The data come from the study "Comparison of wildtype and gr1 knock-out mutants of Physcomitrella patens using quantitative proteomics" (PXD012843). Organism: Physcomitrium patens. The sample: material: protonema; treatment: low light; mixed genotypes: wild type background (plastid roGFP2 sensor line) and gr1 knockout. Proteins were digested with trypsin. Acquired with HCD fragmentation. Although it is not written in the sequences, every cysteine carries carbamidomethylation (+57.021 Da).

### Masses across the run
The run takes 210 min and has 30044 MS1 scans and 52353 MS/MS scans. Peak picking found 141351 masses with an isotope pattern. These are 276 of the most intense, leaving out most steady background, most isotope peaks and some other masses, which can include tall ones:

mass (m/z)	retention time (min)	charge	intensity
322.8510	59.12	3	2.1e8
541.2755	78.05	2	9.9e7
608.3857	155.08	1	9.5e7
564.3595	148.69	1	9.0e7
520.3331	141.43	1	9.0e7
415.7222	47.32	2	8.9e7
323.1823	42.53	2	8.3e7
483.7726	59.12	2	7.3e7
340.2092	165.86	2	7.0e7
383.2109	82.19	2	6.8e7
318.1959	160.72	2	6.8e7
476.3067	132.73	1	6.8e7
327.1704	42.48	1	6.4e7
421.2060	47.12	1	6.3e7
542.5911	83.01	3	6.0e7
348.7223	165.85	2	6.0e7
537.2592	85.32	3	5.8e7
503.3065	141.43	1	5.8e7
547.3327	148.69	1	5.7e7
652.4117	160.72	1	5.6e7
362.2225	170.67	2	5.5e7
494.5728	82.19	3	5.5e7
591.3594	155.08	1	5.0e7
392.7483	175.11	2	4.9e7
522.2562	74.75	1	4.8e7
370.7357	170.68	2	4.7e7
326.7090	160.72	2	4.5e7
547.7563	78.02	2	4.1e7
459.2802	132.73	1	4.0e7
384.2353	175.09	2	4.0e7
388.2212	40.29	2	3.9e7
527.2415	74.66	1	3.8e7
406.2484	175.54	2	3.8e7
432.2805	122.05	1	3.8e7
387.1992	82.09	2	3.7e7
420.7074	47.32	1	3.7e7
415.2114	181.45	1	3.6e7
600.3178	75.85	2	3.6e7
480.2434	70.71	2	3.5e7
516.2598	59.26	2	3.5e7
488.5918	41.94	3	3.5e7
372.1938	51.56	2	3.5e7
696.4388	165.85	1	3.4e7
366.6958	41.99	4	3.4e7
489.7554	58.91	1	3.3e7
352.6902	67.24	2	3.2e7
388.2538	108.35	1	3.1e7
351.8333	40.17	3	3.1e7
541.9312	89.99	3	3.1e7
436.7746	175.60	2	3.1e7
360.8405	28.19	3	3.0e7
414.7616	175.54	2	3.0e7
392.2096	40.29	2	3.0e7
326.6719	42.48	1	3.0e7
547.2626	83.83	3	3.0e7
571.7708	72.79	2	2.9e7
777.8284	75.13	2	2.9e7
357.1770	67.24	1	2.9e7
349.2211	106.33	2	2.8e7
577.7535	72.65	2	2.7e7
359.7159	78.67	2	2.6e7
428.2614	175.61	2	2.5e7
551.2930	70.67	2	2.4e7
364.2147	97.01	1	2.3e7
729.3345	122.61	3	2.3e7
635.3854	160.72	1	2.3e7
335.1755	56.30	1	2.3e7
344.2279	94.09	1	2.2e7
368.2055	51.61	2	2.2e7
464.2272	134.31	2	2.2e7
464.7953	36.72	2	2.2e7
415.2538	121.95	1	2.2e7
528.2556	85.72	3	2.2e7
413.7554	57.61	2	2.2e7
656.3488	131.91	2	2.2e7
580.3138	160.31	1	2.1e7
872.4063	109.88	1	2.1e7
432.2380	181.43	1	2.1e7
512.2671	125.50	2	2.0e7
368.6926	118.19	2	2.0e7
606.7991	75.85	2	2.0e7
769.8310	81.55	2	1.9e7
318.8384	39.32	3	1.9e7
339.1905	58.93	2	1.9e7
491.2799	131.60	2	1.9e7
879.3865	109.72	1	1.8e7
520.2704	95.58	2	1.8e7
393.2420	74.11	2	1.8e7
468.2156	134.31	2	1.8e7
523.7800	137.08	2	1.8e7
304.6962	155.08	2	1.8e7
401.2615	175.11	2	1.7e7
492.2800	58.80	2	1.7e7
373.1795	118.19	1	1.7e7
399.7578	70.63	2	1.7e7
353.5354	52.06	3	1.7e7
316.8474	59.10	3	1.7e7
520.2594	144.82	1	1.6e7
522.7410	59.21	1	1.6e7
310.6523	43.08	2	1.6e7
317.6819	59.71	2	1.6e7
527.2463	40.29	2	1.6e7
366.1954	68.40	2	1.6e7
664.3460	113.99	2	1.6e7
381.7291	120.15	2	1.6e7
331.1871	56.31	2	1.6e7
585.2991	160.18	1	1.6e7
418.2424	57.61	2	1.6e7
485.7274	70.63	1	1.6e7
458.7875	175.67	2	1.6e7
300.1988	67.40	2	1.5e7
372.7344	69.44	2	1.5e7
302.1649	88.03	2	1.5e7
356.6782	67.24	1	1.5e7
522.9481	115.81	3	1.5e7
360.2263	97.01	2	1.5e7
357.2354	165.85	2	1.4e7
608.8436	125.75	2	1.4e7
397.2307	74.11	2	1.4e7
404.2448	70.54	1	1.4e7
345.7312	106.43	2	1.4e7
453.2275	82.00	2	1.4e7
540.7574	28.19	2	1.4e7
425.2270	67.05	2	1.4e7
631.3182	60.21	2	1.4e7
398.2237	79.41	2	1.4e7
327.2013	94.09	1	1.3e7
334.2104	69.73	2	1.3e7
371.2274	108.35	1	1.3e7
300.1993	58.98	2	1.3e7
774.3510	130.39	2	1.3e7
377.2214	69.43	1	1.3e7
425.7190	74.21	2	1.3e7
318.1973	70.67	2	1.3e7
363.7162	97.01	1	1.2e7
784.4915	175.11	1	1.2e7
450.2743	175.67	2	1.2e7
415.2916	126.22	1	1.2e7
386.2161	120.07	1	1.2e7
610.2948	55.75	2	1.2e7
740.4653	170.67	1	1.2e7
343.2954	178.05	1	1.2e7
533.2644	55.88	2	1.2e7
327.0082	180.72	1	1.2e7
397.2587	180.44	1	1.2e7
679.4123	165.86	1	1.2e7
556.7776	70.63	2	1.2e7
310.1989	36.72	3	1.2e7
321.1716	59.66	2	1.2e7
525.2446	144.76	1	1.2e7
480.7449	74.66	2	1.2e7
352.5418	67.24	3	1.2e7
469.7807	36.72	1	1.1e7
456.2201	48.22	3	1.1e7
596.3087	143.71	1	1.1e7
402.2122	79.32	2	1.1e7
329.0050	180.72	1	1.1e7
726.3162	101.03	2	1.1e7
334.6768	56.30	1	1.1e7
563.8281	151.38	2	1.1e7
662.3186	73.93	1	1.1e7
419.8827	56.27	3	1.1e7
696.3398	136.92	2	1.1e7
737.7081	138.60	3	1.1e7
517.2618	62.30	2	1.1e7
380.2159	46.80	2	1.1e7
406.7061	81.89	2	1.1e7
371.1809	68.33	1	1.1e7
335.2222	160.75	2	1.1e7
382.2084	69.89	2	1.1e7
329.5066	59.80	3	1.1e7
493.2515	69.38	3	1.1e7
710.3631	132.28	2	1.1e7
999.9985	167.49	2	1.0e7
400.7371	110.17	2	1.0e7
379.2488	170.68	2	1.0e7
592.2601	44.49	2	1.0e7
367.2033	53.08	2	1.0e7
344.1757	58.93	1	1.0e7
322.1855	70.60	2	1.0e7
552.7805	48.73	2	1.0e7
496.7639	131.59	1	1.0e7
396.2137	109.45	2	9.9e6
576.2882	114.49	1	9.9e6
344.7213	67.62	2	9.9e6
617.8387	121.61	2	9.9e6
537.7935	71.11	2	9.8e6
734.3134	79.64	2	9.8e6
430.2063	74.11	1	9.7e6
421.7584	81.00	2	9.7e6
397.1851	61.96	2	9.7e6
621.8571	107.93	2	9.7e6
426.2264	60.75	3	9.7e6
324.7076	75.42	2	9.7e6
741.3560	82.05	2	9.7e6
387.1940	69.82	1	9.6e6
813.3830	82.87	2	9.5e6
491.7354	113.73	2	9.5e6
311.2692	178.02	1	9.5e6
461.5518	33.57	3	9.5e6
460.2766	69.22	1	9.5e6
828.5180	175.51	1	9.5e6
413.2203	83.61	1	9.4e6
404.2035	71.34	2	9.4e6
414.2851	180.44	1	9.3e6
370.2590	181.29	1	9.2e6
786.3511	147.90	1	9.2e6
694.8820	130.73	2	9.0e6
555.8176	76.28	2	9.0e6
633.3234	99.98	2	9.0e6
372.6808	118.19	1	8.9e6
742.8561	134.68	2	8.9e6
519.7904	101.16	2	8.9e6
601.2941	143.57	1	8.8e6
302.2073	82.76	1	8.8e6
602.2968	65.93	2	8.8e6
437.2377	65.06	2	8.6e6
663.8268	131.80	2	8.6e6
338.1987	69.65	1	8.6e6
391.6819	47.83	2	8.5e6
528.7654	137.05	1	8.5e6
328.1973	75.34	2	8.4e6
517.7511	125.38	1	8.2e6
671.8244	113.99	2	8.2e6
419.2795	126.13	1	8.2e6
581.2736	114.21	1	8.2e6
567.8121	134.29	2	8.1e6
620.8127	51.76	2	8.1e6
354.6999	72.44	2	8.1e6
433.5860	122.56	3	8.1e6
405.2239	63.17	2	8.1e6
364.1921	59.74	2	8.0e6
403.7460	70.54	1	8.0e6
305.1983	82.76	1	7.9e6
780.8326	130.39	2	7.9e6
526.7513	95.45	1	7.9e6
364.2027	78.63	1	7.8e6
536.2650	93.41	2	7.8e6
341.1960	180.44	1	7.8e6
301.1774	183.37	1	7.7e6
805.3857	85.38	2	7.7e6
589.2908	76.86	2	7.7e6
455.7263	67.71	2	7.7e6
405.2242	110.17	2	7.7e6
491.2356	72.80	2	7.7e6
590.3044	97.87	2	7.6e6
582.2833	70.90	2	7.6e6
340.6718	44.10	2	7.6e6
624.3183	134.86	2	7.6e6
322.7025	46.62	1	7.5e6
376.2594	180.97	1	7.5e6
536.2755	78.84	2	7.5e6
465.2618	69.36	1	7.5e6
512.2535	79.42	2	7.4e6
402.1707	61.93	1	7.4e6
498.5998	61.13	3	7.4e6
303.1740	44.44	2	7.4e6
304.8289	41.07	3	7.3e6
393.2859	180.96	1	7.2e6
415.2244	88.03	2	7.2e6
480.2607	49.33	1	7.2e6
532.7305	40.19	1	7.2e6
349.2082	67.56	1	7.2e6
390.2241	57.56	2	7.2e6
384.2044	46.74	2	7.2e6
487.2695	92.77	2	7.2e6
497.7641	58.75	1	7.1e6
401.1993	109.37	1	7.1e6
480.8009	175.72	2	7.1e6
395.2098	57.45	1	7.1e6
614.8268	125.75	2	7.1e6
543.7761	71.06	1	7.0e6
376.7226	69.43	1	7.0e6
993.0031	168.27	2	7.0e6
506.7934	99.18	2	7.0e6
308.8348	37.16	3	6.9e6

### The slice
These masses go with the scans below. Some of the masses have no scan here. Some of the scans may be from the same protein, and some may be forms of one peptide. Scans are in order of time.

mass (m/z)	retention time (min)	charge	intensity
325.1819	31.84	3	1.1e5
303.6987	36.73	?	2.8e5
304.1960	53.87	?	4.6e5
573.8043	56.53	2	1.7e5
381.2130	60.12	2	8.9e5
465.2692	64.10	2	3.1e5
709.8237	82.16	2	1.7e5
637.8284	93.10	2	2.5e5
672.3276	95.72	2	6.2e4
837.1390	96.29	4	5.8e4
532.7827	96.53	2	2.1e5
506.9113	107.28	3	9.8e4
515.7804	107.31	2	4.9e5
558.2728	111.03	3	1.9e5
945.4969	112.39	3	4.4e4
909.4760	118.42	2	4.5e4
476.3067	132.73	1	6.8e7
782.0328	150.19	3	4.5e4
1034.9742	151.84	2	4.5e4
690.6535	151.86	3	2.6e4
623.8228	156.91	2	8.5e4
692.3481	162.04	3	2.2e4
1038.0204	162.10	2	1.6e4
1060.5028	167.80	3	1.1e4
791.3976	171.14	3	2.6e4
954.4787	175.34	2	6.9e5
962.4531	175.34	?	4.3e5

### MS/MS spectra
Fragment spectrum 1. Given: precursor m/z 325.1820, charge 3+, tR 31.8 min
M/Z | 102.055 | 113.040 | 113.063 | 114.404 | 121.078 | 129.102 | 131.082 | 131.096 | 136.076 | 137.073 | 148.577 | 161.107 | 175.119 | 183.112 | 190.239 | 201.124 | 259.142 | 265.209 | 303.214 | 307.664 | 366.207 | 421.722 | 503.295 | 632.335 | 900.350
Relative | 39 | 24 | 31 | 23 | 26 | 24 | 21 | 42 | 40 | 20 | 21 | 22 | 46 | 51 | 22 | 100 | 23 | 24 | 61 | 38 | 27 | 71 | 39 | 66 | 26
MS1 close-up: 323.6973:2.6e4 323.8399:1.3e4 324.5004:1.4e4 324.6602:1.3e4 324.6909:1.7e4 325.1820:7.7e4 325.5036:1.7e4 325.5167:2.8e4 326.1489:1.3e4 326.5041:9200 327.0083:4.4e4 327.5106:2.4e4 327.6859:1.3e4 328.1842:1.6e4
ID: IEVEAEKR (confidence 95%)
Assigned peaks:
ion	m/z
y1	175.119
y2	303.214
y4	503.295
y5	632.335
y6^2	366.207
y5-H2O^2	307.664
y7-H2O^2	421.722
immonium E	102.055

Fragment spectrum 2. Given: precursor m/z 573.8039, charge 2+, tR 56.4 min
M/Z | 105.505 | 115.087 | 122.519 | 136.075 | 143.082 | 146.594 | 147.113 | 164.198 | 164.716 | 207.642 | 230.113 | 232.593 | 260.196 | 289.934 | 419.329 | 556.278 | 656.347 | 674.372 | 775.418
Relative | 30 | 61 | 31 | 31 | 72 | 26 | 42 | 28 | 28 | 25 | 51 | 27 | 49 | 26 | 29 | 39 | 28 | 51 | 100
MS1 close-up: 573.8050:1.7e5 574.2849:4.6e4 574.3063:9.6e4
ID: AATQTGEEVLK (confidence 99%)
Assigned peaks:
ion	m/z
y1	147.113
y2	260.196
y6	674.372
y7	775.418
b2	143.082
a2	115.087
int. TQ	230.113

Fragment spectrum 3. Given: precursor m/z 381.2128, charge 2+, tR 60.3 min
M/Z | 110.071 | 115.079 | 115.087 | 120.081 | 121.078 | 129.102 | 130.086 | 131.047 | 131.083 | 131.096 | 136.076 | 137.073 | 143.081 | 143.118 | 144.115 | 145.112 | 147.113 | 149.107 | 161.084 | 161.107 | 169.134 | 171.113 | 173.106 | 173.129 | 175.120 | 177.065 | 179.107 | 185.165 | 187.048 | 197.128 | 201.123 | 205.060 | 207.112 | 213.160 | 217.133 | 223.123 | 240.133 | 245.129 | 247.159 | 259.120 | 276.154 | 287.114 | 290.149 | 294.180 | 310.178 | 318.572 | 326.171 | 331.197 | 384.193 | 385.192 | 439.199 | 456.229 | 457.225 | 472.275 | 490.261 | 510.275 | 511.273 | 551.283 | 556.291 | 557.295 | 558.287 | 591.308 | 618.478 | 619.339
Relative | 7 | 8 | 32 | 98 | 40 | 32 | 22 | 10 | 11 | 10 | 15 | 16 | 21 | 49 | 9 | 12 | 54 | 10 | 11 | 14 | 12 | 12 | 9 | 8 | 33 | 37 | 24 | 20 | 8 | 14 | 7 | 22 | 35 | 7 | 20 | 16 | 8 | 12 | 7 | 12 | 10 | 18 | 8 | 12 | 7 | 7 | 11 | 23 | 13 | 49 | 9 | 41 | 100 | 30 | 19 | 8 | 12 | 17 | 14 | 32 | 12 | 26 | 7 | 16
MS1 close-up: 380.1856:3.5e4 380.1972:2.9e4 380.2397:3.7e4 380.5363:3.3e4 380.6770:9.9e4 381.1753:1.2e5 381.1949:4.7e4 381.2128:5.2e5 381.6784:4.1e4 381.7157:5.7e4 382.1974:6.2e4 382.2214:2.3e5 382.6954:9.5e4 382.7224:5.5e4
ID: AAFPVEK (confidence 85%); alternatively another sequence or form (confidence 15%)
Assigned peaks:
ion	m/z
y1	147.113
y2	276.154
y4	472.275
y5	619.339
y5^2	310.178
b2	143.081
b3	290.149
y1-H2O	129.102
y1-NH3	130.086
a2	115.087
int. PVE	326.171
immonium F	120.081

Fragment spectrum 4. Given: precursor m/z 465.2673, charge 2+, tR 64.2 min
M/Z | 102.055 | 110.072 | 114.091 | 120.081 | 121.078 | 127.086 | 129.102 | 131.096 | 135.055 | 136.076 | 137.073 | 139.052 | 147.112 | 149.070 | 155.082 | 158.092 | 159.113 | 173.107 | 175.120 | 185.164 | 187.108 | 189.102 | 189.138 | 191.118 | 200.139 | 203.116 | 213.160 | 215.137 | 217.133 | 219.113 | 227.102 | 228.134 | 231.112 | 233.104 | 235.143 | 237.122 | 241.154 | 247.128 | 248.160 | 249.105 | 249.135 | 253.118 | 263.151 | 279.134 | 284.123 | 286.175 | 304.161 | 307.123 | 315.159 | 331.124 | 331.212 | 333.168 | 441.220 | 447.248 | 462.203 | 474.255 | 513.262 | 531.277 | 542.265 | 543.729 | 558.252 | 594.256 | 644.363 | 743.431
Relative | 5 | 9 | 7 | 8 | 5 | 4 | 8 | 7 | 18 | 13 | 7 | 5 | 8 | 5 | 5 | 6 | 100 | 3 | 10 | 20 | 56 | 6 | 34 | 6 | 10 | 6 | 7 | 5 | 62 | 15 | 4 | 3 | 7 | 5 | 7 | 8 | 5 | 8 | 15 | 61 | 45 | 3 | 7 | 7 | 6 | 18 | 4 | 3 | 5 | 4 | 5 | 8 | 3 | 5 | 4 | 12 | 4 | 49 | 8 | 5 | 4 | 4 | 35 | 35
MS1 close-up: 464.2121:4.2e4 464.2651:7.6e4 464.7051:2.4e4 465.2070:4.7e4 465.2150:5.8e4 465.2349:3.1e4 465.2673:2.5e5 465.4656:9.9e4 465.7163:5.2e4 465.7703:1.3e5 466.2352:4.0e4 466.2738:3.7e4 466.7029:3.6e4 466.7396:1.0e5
ID: SVVIGPETK (confidence 99%)
Assigned peaks:
ion	m/z
y1	147.112
y2	248.160
y4	474.255
y5	531.277
y6	644.363
y7	743.431
b2	187.108
b3	286.175
y1-H2O	129.102
y5-H2O	513.262
a2	159.113
int. GPE	284.123
immonium E	102.055

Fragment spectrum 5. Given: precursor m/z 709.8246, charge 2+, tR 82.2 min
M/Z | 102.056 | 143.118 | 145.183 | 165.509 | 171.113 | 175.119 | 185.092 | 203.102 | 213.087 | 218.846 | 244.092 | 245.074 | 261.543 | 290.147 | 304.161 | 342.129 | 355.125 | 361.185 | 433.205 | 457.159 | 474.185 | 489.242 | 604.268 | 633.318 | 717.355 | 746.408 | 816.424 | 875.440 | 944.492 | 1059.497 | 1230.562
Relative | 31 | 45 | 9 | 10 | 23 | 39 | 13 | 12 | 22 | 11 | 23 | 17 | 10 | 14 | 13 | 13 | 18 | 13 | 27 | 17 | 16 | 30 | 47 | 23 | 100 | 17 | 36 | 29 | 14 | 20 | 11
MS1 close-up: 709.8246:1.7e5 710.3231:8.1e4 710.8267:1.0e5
ID: ETEDQVLDQADR (confidence 99%)
Assigned peaks:
ion	m/z
y1	175.119
y2	290.147
y3	361.185
y4	489.242
y5	604.268
y6	717.355
y7	816.424
y8	944.492
y9	1059.497
b2-H2O	213.087
b3-H2O	342.129
b4-H2O	457.159
a1	102.056
a2	203.102
int. DQ	244.092
int. TEDQ	474.185

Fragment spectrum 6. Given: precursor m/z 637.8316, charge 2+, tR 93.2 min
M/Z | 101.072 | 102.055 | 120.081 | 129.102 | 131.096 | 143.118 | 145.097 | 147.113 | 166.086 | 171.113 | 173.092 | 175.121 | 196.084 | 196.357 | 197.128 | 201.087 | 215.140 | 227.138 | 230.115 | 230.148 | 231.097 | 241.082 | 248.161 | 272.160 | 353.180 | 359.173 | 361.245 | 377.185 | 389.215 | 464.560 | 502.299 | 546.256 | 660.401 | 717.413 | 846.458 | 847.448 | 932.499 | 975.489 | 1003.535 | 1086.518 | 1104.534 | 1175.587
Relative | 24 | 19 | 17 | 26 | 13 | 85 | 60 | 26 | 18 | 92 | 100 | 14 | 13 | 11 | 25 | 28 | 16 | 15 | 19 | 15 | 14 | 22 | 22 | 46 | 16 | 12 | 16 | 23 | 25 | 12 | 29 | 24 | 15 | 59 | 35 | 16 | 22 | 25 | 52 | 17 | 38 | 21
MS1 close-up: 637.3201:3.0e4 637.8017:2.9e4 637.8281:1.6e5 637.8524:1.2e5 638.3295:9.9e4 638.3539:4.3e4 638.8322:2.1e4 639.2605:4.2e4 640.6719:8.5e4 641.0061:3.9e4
ID: VAEEEGADILTK (confidence 99%)
Assigned peaks:
ion	m/z
y1	147.113
y2	248.161
y3	361.245
y6	660.401
y7	717.413
y8	846.458
y9	975.489
y10	1104.534
y11	1175.587
b2	171.113
y1-H2O	129.102
y2-H2O	230.148
a2	143.118
a3	272.160
int. AE-CO	173.092
int. LT-H2O	197.128
int. AE	201.087
int. LT	215.140
immonium E	102.055

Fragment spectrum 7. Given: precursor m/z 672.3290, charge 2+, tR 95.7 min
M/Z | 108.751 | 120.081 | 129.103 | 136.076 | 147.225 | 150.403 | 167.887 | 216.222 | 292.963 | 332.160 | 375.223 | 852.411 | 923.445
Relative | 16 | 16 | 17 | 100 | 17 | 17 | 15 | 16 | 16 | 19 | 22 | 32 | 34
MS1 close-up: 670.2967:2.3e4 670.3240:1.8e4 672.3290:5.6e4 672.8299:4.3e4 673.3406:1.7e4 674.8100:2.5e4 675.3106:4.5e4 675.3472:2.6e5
ID: VSYAAGDSAFVEK (confidence 90%)
Assigned peaks:
ion	m/z
y3	375.223
y8	852.411
y9	923.445
y1-H2O	129.103
b3-H2O	332.160
immonium F	120.081
immonium Y	136.076

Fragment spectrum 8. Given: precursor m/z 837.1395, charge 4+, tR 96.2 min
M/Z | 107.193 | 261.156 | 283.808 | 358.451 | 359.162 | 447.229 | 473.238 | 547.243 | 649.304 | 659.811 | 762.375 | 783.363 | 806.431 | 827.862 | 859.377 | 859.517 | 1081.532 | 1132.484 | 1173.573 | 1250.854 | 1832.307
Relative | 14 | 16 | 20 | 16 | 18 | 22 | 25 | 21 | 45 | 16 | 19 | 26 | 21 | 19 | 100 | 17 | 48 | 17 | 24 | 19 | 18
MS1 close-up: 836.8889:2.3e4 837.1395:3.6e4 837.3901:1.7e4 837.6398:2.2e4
ID: RPPQQQASSTPSSFGAPPMGEPSEPDAHPDNK at M+1 (confidence 60%); alternatively another sequence or form (confidence 40%)
Assigned peaks:
ion	m/z
y2	261.156
y4	473.238
y16^2	859.377
y22^2	1132.484
b7	806.431
b8^2	447.229
b10	1081.532
y3-NH3	359.162

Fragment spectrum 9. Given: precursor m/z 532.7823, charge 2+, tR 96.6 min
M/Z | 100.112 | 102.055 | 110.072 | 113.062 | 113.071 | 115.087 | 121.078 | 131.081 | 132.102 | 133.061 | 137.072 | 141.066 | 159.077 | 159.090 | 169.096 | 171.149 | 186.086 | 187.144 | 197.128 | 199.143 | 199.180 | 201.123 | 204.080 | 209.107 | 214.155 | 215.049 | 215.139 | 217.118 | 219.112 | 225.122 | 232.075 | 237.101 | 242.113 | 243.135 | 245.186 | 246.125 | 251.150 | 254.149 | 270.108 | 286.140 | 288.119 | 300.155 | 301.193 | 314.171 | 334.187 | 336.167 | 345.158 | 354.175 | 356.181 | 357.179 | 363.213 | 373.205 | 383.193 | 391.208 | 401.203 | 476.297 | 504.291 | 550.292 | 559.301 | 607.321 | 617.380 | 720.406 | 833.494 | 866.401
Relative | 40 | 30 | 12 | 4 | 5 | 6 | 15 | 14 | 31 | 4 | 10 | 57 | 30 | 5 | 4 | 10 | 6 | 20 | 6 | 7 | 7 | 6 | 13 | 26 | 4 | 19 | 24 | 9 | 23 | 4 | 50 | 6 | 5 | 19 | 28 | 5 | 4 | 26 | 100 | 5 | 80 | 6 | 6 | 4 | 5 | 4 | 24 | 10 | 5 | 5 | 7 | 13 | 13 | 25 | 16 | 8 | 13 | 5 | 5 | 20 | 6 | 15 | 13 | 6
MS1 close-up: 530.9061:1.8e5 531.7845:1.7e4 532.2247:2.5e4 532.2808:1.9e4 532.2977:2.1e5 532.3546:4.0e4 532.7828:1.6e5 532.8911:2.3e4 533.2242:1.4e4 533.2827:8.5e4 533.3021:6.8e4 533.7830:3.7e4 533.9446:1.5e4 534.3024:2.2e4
ID: ACLIGPVHPT (confidence 99%)
Assigned peaks:
ion	m/z
y2	217.118
y3	354.175
y5	550.292
y6	607.321
y7	720.406
y8	833.494
b2	232.075
b3	345.158
y1-H2O	102.055
y3-H2O	336.167
a2	204.080
int. GPV	254.149
int. PVH	334.187
int. GPVH	391.208
immonium H	110.072

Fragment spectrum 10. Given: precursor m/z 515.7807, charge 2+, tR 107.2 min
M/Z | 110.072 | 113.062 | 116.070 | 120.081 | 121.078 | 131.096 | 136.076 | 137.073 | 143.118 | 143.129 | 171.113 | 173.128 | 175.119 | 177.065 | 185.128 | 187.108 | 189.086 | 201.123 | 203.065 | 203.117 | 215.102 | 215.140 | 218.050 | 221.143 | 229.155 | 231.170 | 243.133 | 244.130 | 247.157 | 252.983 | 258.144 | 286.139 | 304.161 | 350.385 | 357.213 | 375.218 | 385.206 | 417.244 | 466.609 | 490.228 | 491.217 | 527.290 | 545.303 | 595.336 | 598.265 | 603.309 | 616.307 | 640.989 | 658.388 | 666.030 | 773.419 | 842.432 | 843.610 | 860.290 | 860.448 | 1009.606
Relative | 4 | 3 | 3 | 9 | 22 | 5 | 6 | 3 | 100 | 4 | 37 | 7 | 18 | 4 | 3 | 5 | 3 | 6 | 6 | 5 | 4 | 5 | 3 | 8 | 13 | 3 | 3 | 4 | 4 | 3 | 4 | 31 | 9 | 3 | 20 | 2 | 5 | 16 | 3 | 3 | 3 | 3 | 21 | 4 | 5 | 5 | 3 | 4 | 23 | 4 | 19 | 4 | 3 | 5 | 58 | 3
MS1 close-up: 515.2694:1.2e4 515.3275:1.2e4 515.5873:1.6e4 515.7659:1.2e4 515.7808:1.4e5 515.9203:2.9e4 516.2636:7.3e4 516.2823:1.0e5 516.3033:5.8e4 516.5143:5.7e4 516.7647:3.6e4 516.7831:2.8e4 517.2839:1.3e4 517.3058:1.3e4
ID: GLSDLQLER (confidence 99%)
Assigned peaks:
ion	m/z
y1	175.119
y2	304.161
y3	417.244
y4	545.303
y5	658.388
y6	773.419
y7	860.448
b2	171.113
b3	258.144
y4-H2O	527.290
y7-H2O	842.432
a2	143.118
int. LS-CO	173.128
int. LS	201.123
int. SD	203.065
int. LE-CO	215.140
int. LE	243.133

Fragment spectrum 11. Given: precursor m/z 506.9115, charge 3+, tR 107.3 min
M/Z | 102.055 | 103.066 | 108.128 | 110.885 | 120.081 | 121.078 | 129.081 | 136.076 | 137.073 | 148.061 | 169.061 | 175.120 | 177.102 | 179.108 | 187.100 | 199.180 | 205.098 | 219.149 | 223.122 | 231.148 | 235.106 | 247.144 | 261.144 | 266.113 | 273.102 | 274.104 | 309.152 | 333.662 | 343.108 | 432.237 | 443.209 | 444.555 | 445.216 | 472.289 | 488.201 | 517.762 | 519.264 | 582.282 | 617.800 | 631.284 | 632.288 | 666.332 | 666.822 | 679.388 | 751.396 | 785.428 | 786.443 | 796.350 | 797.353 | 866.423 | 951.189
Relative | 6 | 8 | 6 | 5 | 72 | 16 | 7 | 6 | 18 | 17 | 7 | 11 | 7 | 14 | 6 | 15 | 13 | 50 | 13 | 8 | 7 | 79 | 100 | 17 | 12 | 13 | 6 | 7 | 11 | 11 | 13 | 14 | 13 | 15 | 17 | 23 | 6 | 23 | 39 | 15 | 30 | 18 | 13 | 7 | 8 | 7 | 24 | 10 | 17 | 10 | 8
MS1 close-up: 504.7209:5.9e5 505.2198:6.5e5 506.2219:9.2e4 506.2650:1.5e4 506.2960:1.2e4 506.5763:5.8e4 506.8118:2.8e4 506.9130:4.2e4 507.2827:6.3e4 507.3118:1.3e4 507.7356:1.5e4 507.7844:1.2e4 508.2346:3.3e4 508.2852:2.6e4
ID: EGPAERPDFSAWR at M+1 (confidence 99%)
Assigned peaks:
ion	m/z
y1	175.120
y3	432.237
y4	519.264
y5	666.332
y8^2	517.762
y9^2	582.282
y10^2	617.800
y11^3	444.555
b2-H2O	169.061
b3-H2O	266.113
a1	102.055
immonium F	120.081

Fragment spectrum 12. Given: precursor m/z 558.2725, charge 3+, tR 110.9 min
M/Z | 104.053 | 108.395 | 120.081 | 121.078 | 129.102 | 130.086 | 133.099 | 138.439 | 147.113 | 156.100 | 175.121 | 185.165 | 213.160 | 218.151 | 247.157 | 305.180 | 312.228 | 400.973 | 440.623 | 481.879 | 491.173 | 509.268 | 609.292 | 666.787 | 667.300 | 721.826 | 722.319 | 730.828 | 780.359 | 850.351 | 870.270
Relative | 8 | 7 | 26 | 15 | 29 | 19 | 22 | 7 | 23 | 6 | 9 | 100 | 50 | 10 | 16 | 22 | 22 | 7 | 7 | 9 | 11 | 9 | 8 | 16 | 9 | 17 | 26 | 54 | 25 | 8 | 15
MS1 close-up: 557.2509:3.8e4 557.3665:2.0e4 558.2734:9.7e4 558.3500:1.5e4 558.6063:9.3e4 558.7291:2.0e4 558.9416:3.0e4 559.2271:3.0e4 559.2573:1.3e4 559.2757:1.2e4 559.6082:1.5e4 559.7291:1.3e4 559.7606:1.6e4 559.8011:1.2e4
ID: IVQDTDRDFFMSAK (confidence 99%)
Assigned peaks:
ion	m/z
y1	147.113
y2	218.151
y3	305.180
y10^2	609.292
y11^2	666.787
y12^2	730.828
y13^2	780.359
b2	213.160
y1-H2O	129.102
y1-NH3	130.086
y12-H2O^2	721.826
y12-NH3^2	722.319
a2	185.165
immonium M	104.053
immonium F	120.081

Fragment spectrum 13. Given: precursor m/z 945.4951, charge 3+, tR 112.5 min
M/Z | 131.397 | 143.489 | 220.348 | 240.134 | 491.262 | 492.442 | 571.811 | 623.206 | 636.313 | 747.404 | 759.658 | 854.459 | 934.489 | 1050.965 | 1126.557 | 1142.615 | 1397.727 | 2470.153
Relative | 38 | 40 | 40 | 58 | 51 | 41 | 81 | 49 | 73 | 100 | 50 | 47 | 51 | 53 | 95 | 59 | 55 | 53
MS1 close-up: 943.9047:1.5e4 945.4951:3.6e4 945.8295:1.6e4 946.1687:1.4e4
ID: HQTTPAPPPAQPAAAGPTPVGAAPGSPYVK at M+1 (confidence 60%); alternatively another sequence or form (confidence 40%)
Assigned peaks:
ion	m/z
y7	747.404
y12	1142.615
y12^2	571.811
y15	1397.727
y19^2	854.459
b6	636.313
b11	1126.557
int. PAA	240.134
int. PPPAQ	491.262

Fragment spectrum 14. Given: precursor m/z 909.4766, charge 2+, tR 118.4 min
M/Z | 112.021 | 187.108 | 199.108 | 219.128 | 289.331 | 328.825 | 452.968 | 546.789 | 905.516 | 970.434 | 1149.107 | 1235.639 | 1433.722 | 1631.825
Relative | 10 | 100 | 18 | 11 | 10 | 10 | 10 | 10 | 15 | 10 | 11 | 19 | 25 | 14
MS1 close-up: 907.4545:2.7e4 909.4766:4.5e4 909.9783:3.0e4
ID: ALRPLPAAN(+0.98)GSADPTPTPA (confidence 55%); alternatively another sequence or form (confidence 45%)
Assigned peaks:
ion	m/z
y2	187.108
b9	905.516
b13	1235.639
b15	1433.722
b17	1631.825
int. PT	199.108

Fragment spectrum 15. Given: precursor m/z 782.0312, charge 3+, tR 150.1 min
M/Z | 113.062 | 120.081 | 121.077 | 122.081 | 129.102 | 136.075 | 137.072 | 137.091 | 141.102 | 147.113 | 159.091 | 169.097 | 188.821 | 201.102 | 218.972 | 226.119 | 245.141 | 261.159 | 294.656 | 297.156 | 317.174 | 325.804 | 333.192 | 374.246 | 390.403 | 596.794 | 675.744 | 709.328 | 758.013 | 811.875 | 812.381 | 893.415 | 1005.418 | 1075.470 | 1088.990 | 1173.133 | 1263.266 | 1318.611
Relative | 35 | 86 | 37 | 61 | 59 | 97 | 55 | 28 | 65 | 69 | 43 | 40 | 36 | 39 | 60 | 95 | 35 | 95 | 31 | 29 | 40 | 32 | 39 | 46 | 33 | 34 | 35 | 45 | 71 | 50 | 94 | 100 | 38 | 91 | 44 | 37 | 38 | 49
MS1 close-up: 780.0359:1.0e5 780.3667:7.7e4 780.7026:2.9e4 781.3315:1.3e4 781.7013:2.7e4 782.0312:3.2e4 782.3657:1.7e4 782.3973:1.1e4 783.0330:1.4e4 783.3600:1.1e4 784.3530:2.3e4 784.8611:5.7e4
ID: APGANFYPVDMDKEEFQAWK at M+1 (confidence 85%); alternatively another sequence or form (confidence 15%)
Assigned peaks:
ion	m/z
y1	147.113
y2	333.192
y13^2	811.875
y14^2	893.415
y19^3	758.013
b2	169.097
b3	226.119
b4	297.156
y1-H2O	129.102
a2	141.102
immonium F	120.081
immonium Y	136.075
immonium W	159.091
y13^2 isotope	812.381

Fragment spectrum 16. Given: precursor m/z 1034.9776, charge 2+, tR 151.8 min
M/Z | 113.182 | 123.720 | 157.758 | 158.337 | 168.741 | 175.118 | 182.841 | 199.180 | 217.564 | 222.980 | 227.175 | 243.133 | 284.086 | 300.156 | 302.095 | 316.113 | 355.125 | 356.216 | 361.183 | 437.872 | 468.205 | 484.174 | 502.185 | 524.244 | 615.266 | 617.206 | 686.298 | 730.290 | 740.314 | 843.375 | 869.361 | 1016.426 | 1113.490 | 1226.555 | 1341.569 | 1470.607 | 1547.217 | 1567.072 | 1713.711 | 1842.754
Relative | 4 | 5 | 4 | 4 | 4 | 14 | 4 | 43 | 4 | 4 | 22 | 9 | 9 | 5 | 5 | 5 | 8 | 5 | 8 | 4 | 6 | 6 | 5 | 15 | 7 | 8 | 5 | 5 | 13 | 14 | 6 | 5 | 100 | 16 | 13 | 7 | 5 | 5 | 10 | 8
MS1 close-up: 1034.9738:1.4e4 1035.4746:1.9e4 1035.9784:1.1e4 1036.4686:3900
ID: IIEGDAEDLPFETDYADR (confidence 99%)
Assigned peaks:
ion	m/z
y1	175.118
y3	361.183
y4	524.244
y6	740.314
y7	869.361
y8	1016.426
y9	1113.490
y10	1226.555
y11	1341.569
y15	1713.711
y16	1842.754
b2	227.175
b3	356.216
b8	843.375
a2	199.180
int. IE	243.133
int. EGD-H2O	284.086
int. IEG	300.156
int. EGD	302.095
int. DAE	316.113

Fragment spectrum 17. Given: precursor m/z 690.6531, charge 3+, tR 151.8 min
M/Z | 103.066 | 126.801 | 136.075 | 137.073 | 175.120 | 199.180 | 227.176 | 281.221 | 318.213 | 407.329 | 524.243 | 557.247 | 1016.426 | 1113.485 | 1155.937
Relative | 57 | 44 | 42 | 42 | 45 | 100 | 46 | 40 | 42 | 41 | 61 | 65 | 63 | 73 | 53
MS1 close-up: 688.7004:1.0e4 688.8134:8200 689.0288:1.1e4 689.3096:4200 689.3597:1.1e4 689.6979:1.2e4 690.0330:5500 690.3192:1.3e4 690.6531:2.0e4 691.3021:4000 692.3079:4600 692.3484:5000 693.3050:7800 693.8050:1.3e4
ID: IIEGDAEDLPFETDYADR at M+1 (confidence 90%)
Assigned peaks:
ion	m/z
y1	175.120
y4	524.243
y8	1016.426
y9	1113.485
y9^2	557.247
b2	227.176
a2	199.180
immonium Y	136.075

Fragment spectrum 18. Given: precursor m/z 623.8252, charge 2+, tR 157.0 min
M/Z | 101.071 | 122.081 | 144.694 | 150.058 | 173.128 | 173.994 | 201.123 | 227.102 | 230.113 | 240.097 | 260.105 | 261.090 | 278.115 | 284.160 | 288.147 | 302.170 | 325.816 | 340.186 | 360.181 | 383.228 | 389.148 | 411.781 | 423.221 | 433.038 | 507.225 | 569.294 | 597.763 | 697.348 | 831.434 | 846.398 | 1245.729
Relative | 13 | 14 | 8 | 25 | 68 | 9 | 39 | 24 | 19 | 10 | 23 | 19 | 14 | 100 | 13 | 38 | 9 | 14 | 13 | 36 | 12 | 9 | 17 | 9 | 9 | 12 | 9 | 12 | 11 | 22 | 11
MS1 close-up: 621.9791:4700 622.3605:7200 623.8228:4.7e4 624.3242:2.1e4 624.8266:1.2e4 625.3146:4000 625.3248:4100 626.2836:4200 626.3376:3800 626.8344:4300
ID: SLTVPELTQQM (confidence 99%)
Assigned peaks:
ion	m/z
y1	150.058
y2	278.115
y4	507.225
y7	846.398
b2	201.123
b3	302.170
y2-H2O	260.105
y2-NH3	261.090
y3-NH3	389.148
b3-H2O	284.160
b4-H2O	383.228
a2	173.128
int. PE	227.102
int. TQ	230.113
int. PEL	340.186
int. PELTQ	569.294
int. PELTQQ	697.348
immonium Q	101.071

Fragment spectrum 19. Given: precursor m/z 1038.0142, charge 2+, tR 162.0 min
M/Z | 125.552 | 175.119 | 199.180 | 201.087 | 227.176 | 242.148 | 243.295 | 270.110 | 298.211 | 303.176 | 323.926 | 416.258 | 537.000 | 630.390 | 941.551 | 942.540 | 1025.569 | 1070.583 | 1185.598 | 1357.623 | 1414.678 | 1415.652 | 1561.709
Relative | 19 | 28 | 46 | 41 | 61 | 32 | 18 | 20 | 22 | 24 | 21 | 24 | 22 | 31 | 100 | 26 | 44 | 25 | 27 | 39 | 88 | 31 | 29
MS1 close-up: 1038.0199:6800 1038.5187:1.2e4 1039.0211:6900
ID: LIAESFGGDDEPVDTLLQR (confidence 99%)
Assigned peaks:
ion	m/z
y1	175.119
y2	303.176
y3	416.258
y5	630.390
y8	941.551
y9	1070.583
y10	1185.598
y13	1414.678
b2	227.176
b3	298.211
a2	199.180
int. AE	201.087
int. LQ	242.148

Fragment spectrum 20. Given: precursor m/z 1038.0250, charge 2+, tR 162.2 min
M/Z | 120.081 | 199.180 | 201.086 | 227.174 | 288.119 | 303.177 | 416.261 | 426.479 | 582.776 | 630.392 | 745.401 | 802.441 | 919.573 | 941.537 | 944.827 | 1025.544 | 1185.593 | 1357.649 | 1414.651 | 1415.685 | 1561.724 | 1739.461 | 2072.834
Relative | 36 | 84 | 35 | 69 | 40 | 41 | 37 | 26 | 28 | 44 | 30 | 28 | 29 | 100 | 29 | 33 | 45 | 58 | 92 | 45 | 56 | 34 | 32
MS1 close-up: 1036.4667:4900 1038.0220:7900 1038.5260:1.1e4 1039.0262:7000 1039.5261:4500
Same precursor as scan 19 and at about the same time. Recurring here: that scan's b2, y2, y3, y5, y8 and y10.
ID: LIAESFGGDDEPVDTLLQR (confidence 90%)
Assigned peaks:
ion	m/z
y2	303.177
y3	416.261
y5	630.392
y8	941.537
y10	1185.593
y12	1357.649
y14	1561.724
b2	227.174
a2	199.180
int. AE	201.086
int. AES	288.119
immonium F	120.081

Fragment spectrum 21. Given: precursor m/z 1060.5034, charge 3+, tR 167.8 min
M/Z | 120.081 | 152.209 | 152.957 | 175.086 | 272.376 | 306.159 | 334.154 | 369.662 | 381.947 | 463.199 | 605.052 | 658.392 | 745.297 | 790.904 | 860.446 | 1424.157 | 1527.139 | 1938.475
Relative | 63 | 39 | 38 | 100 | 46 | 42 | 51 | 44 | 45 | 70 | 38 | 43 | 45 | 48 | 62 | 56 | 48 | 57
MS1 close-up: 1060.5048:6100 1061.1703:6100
ID: FWEVVCEEHGIDPTGTYQGLSDLQLER at M+1 (confidence 55%); alternatively another sequence or form (confidence 45%)
Assigned peaks:
ion	m/z
y5	658.392
y7	860.446
y14^2	790.904
b2	334.154
b3	463.199
a2	306.159
immonium F	120.081

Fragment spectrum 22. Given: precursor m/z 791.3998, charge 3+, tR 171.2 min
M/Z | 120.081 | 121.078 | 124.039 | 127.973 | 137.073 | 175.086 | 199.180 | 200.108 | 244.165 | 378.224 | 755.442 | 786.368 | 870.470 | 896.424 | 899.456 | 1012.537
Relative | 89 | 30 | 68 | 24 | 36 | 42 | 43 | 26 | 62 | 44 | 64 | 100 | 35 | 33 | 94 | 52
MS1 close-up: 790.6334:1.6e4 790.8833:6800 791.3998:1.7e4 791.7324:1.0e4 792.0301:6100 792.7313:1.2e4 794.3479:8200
ID: N(+0.98)GTIIQFDDNAAVIINQEGNPK (confidence 25%); alternatively NGTIIQFDDN(+0.98)AAVIINQEGNPK (confidence 15%); alternatively NGTIIQFDDNAAVIINQEGNPK at M+1 (confidence 15%); alternatively another sequence or form (confidence 45%)
The 1 Da shift has two readings: isotope or deamidation.
Assigned peaks, assuming the first:
ion	m/z
y2	244.165
y7	786.368
y8	899.456
y9	1012.537
immonium F	120.081

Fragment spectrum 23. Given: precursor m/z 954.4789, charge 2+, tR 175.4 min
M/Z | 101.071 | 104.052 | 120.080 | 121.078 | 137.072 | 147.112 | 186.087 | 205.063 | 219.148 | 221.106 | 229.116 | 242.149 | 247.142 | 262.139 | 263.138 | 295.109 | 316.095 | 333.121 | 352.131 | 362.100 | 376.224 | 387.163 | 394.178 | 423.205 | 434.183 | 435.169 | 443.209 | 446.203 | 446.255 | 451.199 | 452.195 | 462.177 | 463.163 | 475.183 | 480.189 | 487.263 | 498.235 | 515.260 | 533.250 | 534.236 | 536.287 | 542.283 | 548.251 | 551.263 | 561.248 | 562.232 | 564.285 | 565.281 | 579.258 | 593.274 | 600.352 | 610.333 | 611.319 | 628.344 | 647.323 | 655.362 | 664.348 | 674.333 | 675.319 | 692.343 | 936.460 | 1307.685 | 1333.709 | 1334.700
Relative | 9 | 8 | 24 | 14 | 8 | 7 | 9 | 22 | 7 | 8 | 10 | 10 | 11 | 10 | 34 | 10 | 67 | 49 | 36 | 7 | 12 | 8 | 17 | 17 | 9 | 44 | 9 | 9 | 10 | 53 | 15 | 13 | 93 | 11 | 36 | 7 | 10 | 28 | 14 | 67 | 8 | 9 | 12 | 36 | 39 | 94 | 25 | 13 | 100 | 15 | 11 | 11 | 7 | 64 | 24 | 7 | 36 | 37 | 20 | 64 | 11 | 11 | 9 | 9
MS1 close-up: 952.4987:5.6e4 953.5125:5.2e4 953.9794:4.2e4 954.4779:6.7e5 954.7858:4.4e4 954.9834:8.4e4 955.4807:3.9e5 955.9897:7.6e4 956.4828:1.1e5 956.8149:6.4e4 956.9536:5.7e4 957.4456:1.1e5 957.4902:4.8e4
ID: LDMDVFQELEQIAIDK at M+1 (confidence 55%); alternatively another sequence or form (confidence 45%)
Assigned peaks:
ion	m/z
y1	147.112
y2	262.139
y4	446.255
b2	229.116
b4	475.183
immonium Q	101.071
immonium M	104.052
immonium F	120.080

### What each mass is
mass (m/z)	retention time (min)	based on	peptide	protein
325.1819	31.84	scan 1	IEVEAEKR	Rhodanese domain-containing protein (A0A2K1JJ62)
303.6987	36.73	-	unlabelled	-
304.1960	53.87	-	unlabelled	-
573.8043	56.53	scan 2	AATQTGEEVLK	Rhodanese domain-containing protein (A0A2K1JJ62)
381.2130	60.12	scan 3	AAFPVEK	Nudix hydrolase domain-containing protein (A9TLP4)
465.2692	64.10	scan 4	SVVIGPETK	Flavodoxin-like domain-containing protein (A9RQ00)
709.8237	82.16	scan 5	ETEDQVLDQADR	Uncharacterized protein (A9TQZ0)
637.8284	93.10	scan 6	VAEEEGADILTK	Uncharacterized protein (A9TQZ0)
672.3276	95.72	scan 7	VSYAAGDSAFVEK	Rhodanese domain-containing protein (A0A2K1JJ62)
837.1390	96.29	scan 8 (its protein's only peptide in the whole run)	RPPQQQASSTPSSFGAPPMGEPSEPDAHPDNK at M+1 (uncertain)	GRAM domain-containing protein (A0A2K1IMD1), if the peptide is right (rests on one peptide)
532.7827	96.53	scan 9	ACLIGPVHPT	MPBQ/MBSQ family SAM-binding methyltransferase profile domain-containing protein (A0A2K1KNK6)
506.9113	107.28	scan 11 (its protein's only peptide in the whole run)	EGPAERPDFSAWR at M+1	Acetolactate synthase (A0A2K1IW54) (rests on one peptide)
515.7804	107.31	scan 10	GLSDLQLER	Tubulin beta chain (A0A2K1KKE2)
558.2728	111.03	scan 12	IVQDTDRDFFMSAK	ATP-dependent Clp protease proteolytic subunit (A0A2K1IGD6)
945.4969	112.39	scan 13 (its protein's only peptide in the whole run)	HQTTPAPPPAQPAAAGPTPVGAAPGSPYVK at M+1 (uncertain)	GRAM domain-containing protein (A0A2K1IMD1), if the peptide is right (rests on one peptide)
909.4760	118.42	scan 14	ALRPLPAAN(+0.98)GSADPTPTPA (uncertain)	ATP-dependent Clp protease proteolytic subunit (A0A2K1IGD6), if the peptide is right
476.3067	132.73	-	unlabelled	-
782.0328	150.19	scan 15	APGANFYPVDMDKEEFQAWK at M+1	Nudix hydrolase domain-containing protein (A9TLP4)
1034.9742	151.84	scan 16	IIEGDAEDLPFETDYADR	MPBQ/MBSQ family SAM-binding methyltransferase profile domain-containing protein (A0A2K1KNK6)
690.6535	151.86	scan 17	IIEGDAEDLPFETDYADR at M+1	MPBQ/MBSQ family SAM-binding methyltransferase profile domain-containing protein (A0A2K1KNK6)
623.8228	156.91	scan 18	SLTVPELTQQM	Tubulin beta chain (A0A2K1KKE2)
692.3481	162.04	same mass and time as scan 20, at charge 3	LIAESFGGDDEPVDTLLQR	Flavodoxin-like domain-containing protein (A9RQ00)
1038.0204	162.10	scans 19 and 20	LIAESFGGDDEPVDTLLQR	Flavodoxin-like domain-containing protein (A9RQ00)
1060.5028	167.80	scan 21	FWEVVCEEHGIDPTGTYQGLSDLQLER at M+1 (uncertain)	-
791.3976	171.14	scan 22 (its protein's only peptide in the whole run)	N(+0.98)GTIIQFDDNAAVIINQEGNPK (only a guess)	rpl14, if the peptide is right (rests on one peptide)
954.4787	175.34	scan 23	LDMDVFQELEQIAIDK at M+1 (uncertain)	L-gulonolactone oxidase (A0A2K1KXQ7), if the peptide is right
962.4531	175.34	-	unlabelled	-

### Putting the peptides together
- Scans 1, 2 and 7: 3 peptides of Rhodanese domain-containing protein (LOC112291927, A0A2K1JJ62). These scans cover residues 187-199, 375-385 and 417-424 of its 713 residues.
- Scans 3 and 15: 2 peptides of Nudix hydrolase domain-containing protein (LOC112282639, A9TLP4). These scans cover residues 323-349 of its 770 residues.
- Scans 4, 19 and 20: 2 peptides of Flavodoxin-like domain-containing protein (LOC112284006, A9RQ00). These scans cover residues 91-99 and 421-439 of its 647 residues.
- Scans 5 and 6: 2 peptides of Uncharacterized protein (LOC112287866, A9TQZ0). These scans cover residues 97-108 and 190-201 of its 451 residues.
- Scans 9, 16 and 17: 2 peptides of MPBQ/MBSQ family SAM-binding methyltransferase profile domain-containing protein (LOC112281506, A0A2K1KNK6). These scans cover residues 192-209 and 239-248 of its 368 residues.
- Scans 10 and 18: 2 peptides of Tubulin beta chain (LOC112282599, A0A2K1KKE2). These scans cover residues 124-132 and 369-379 of its 529 residues.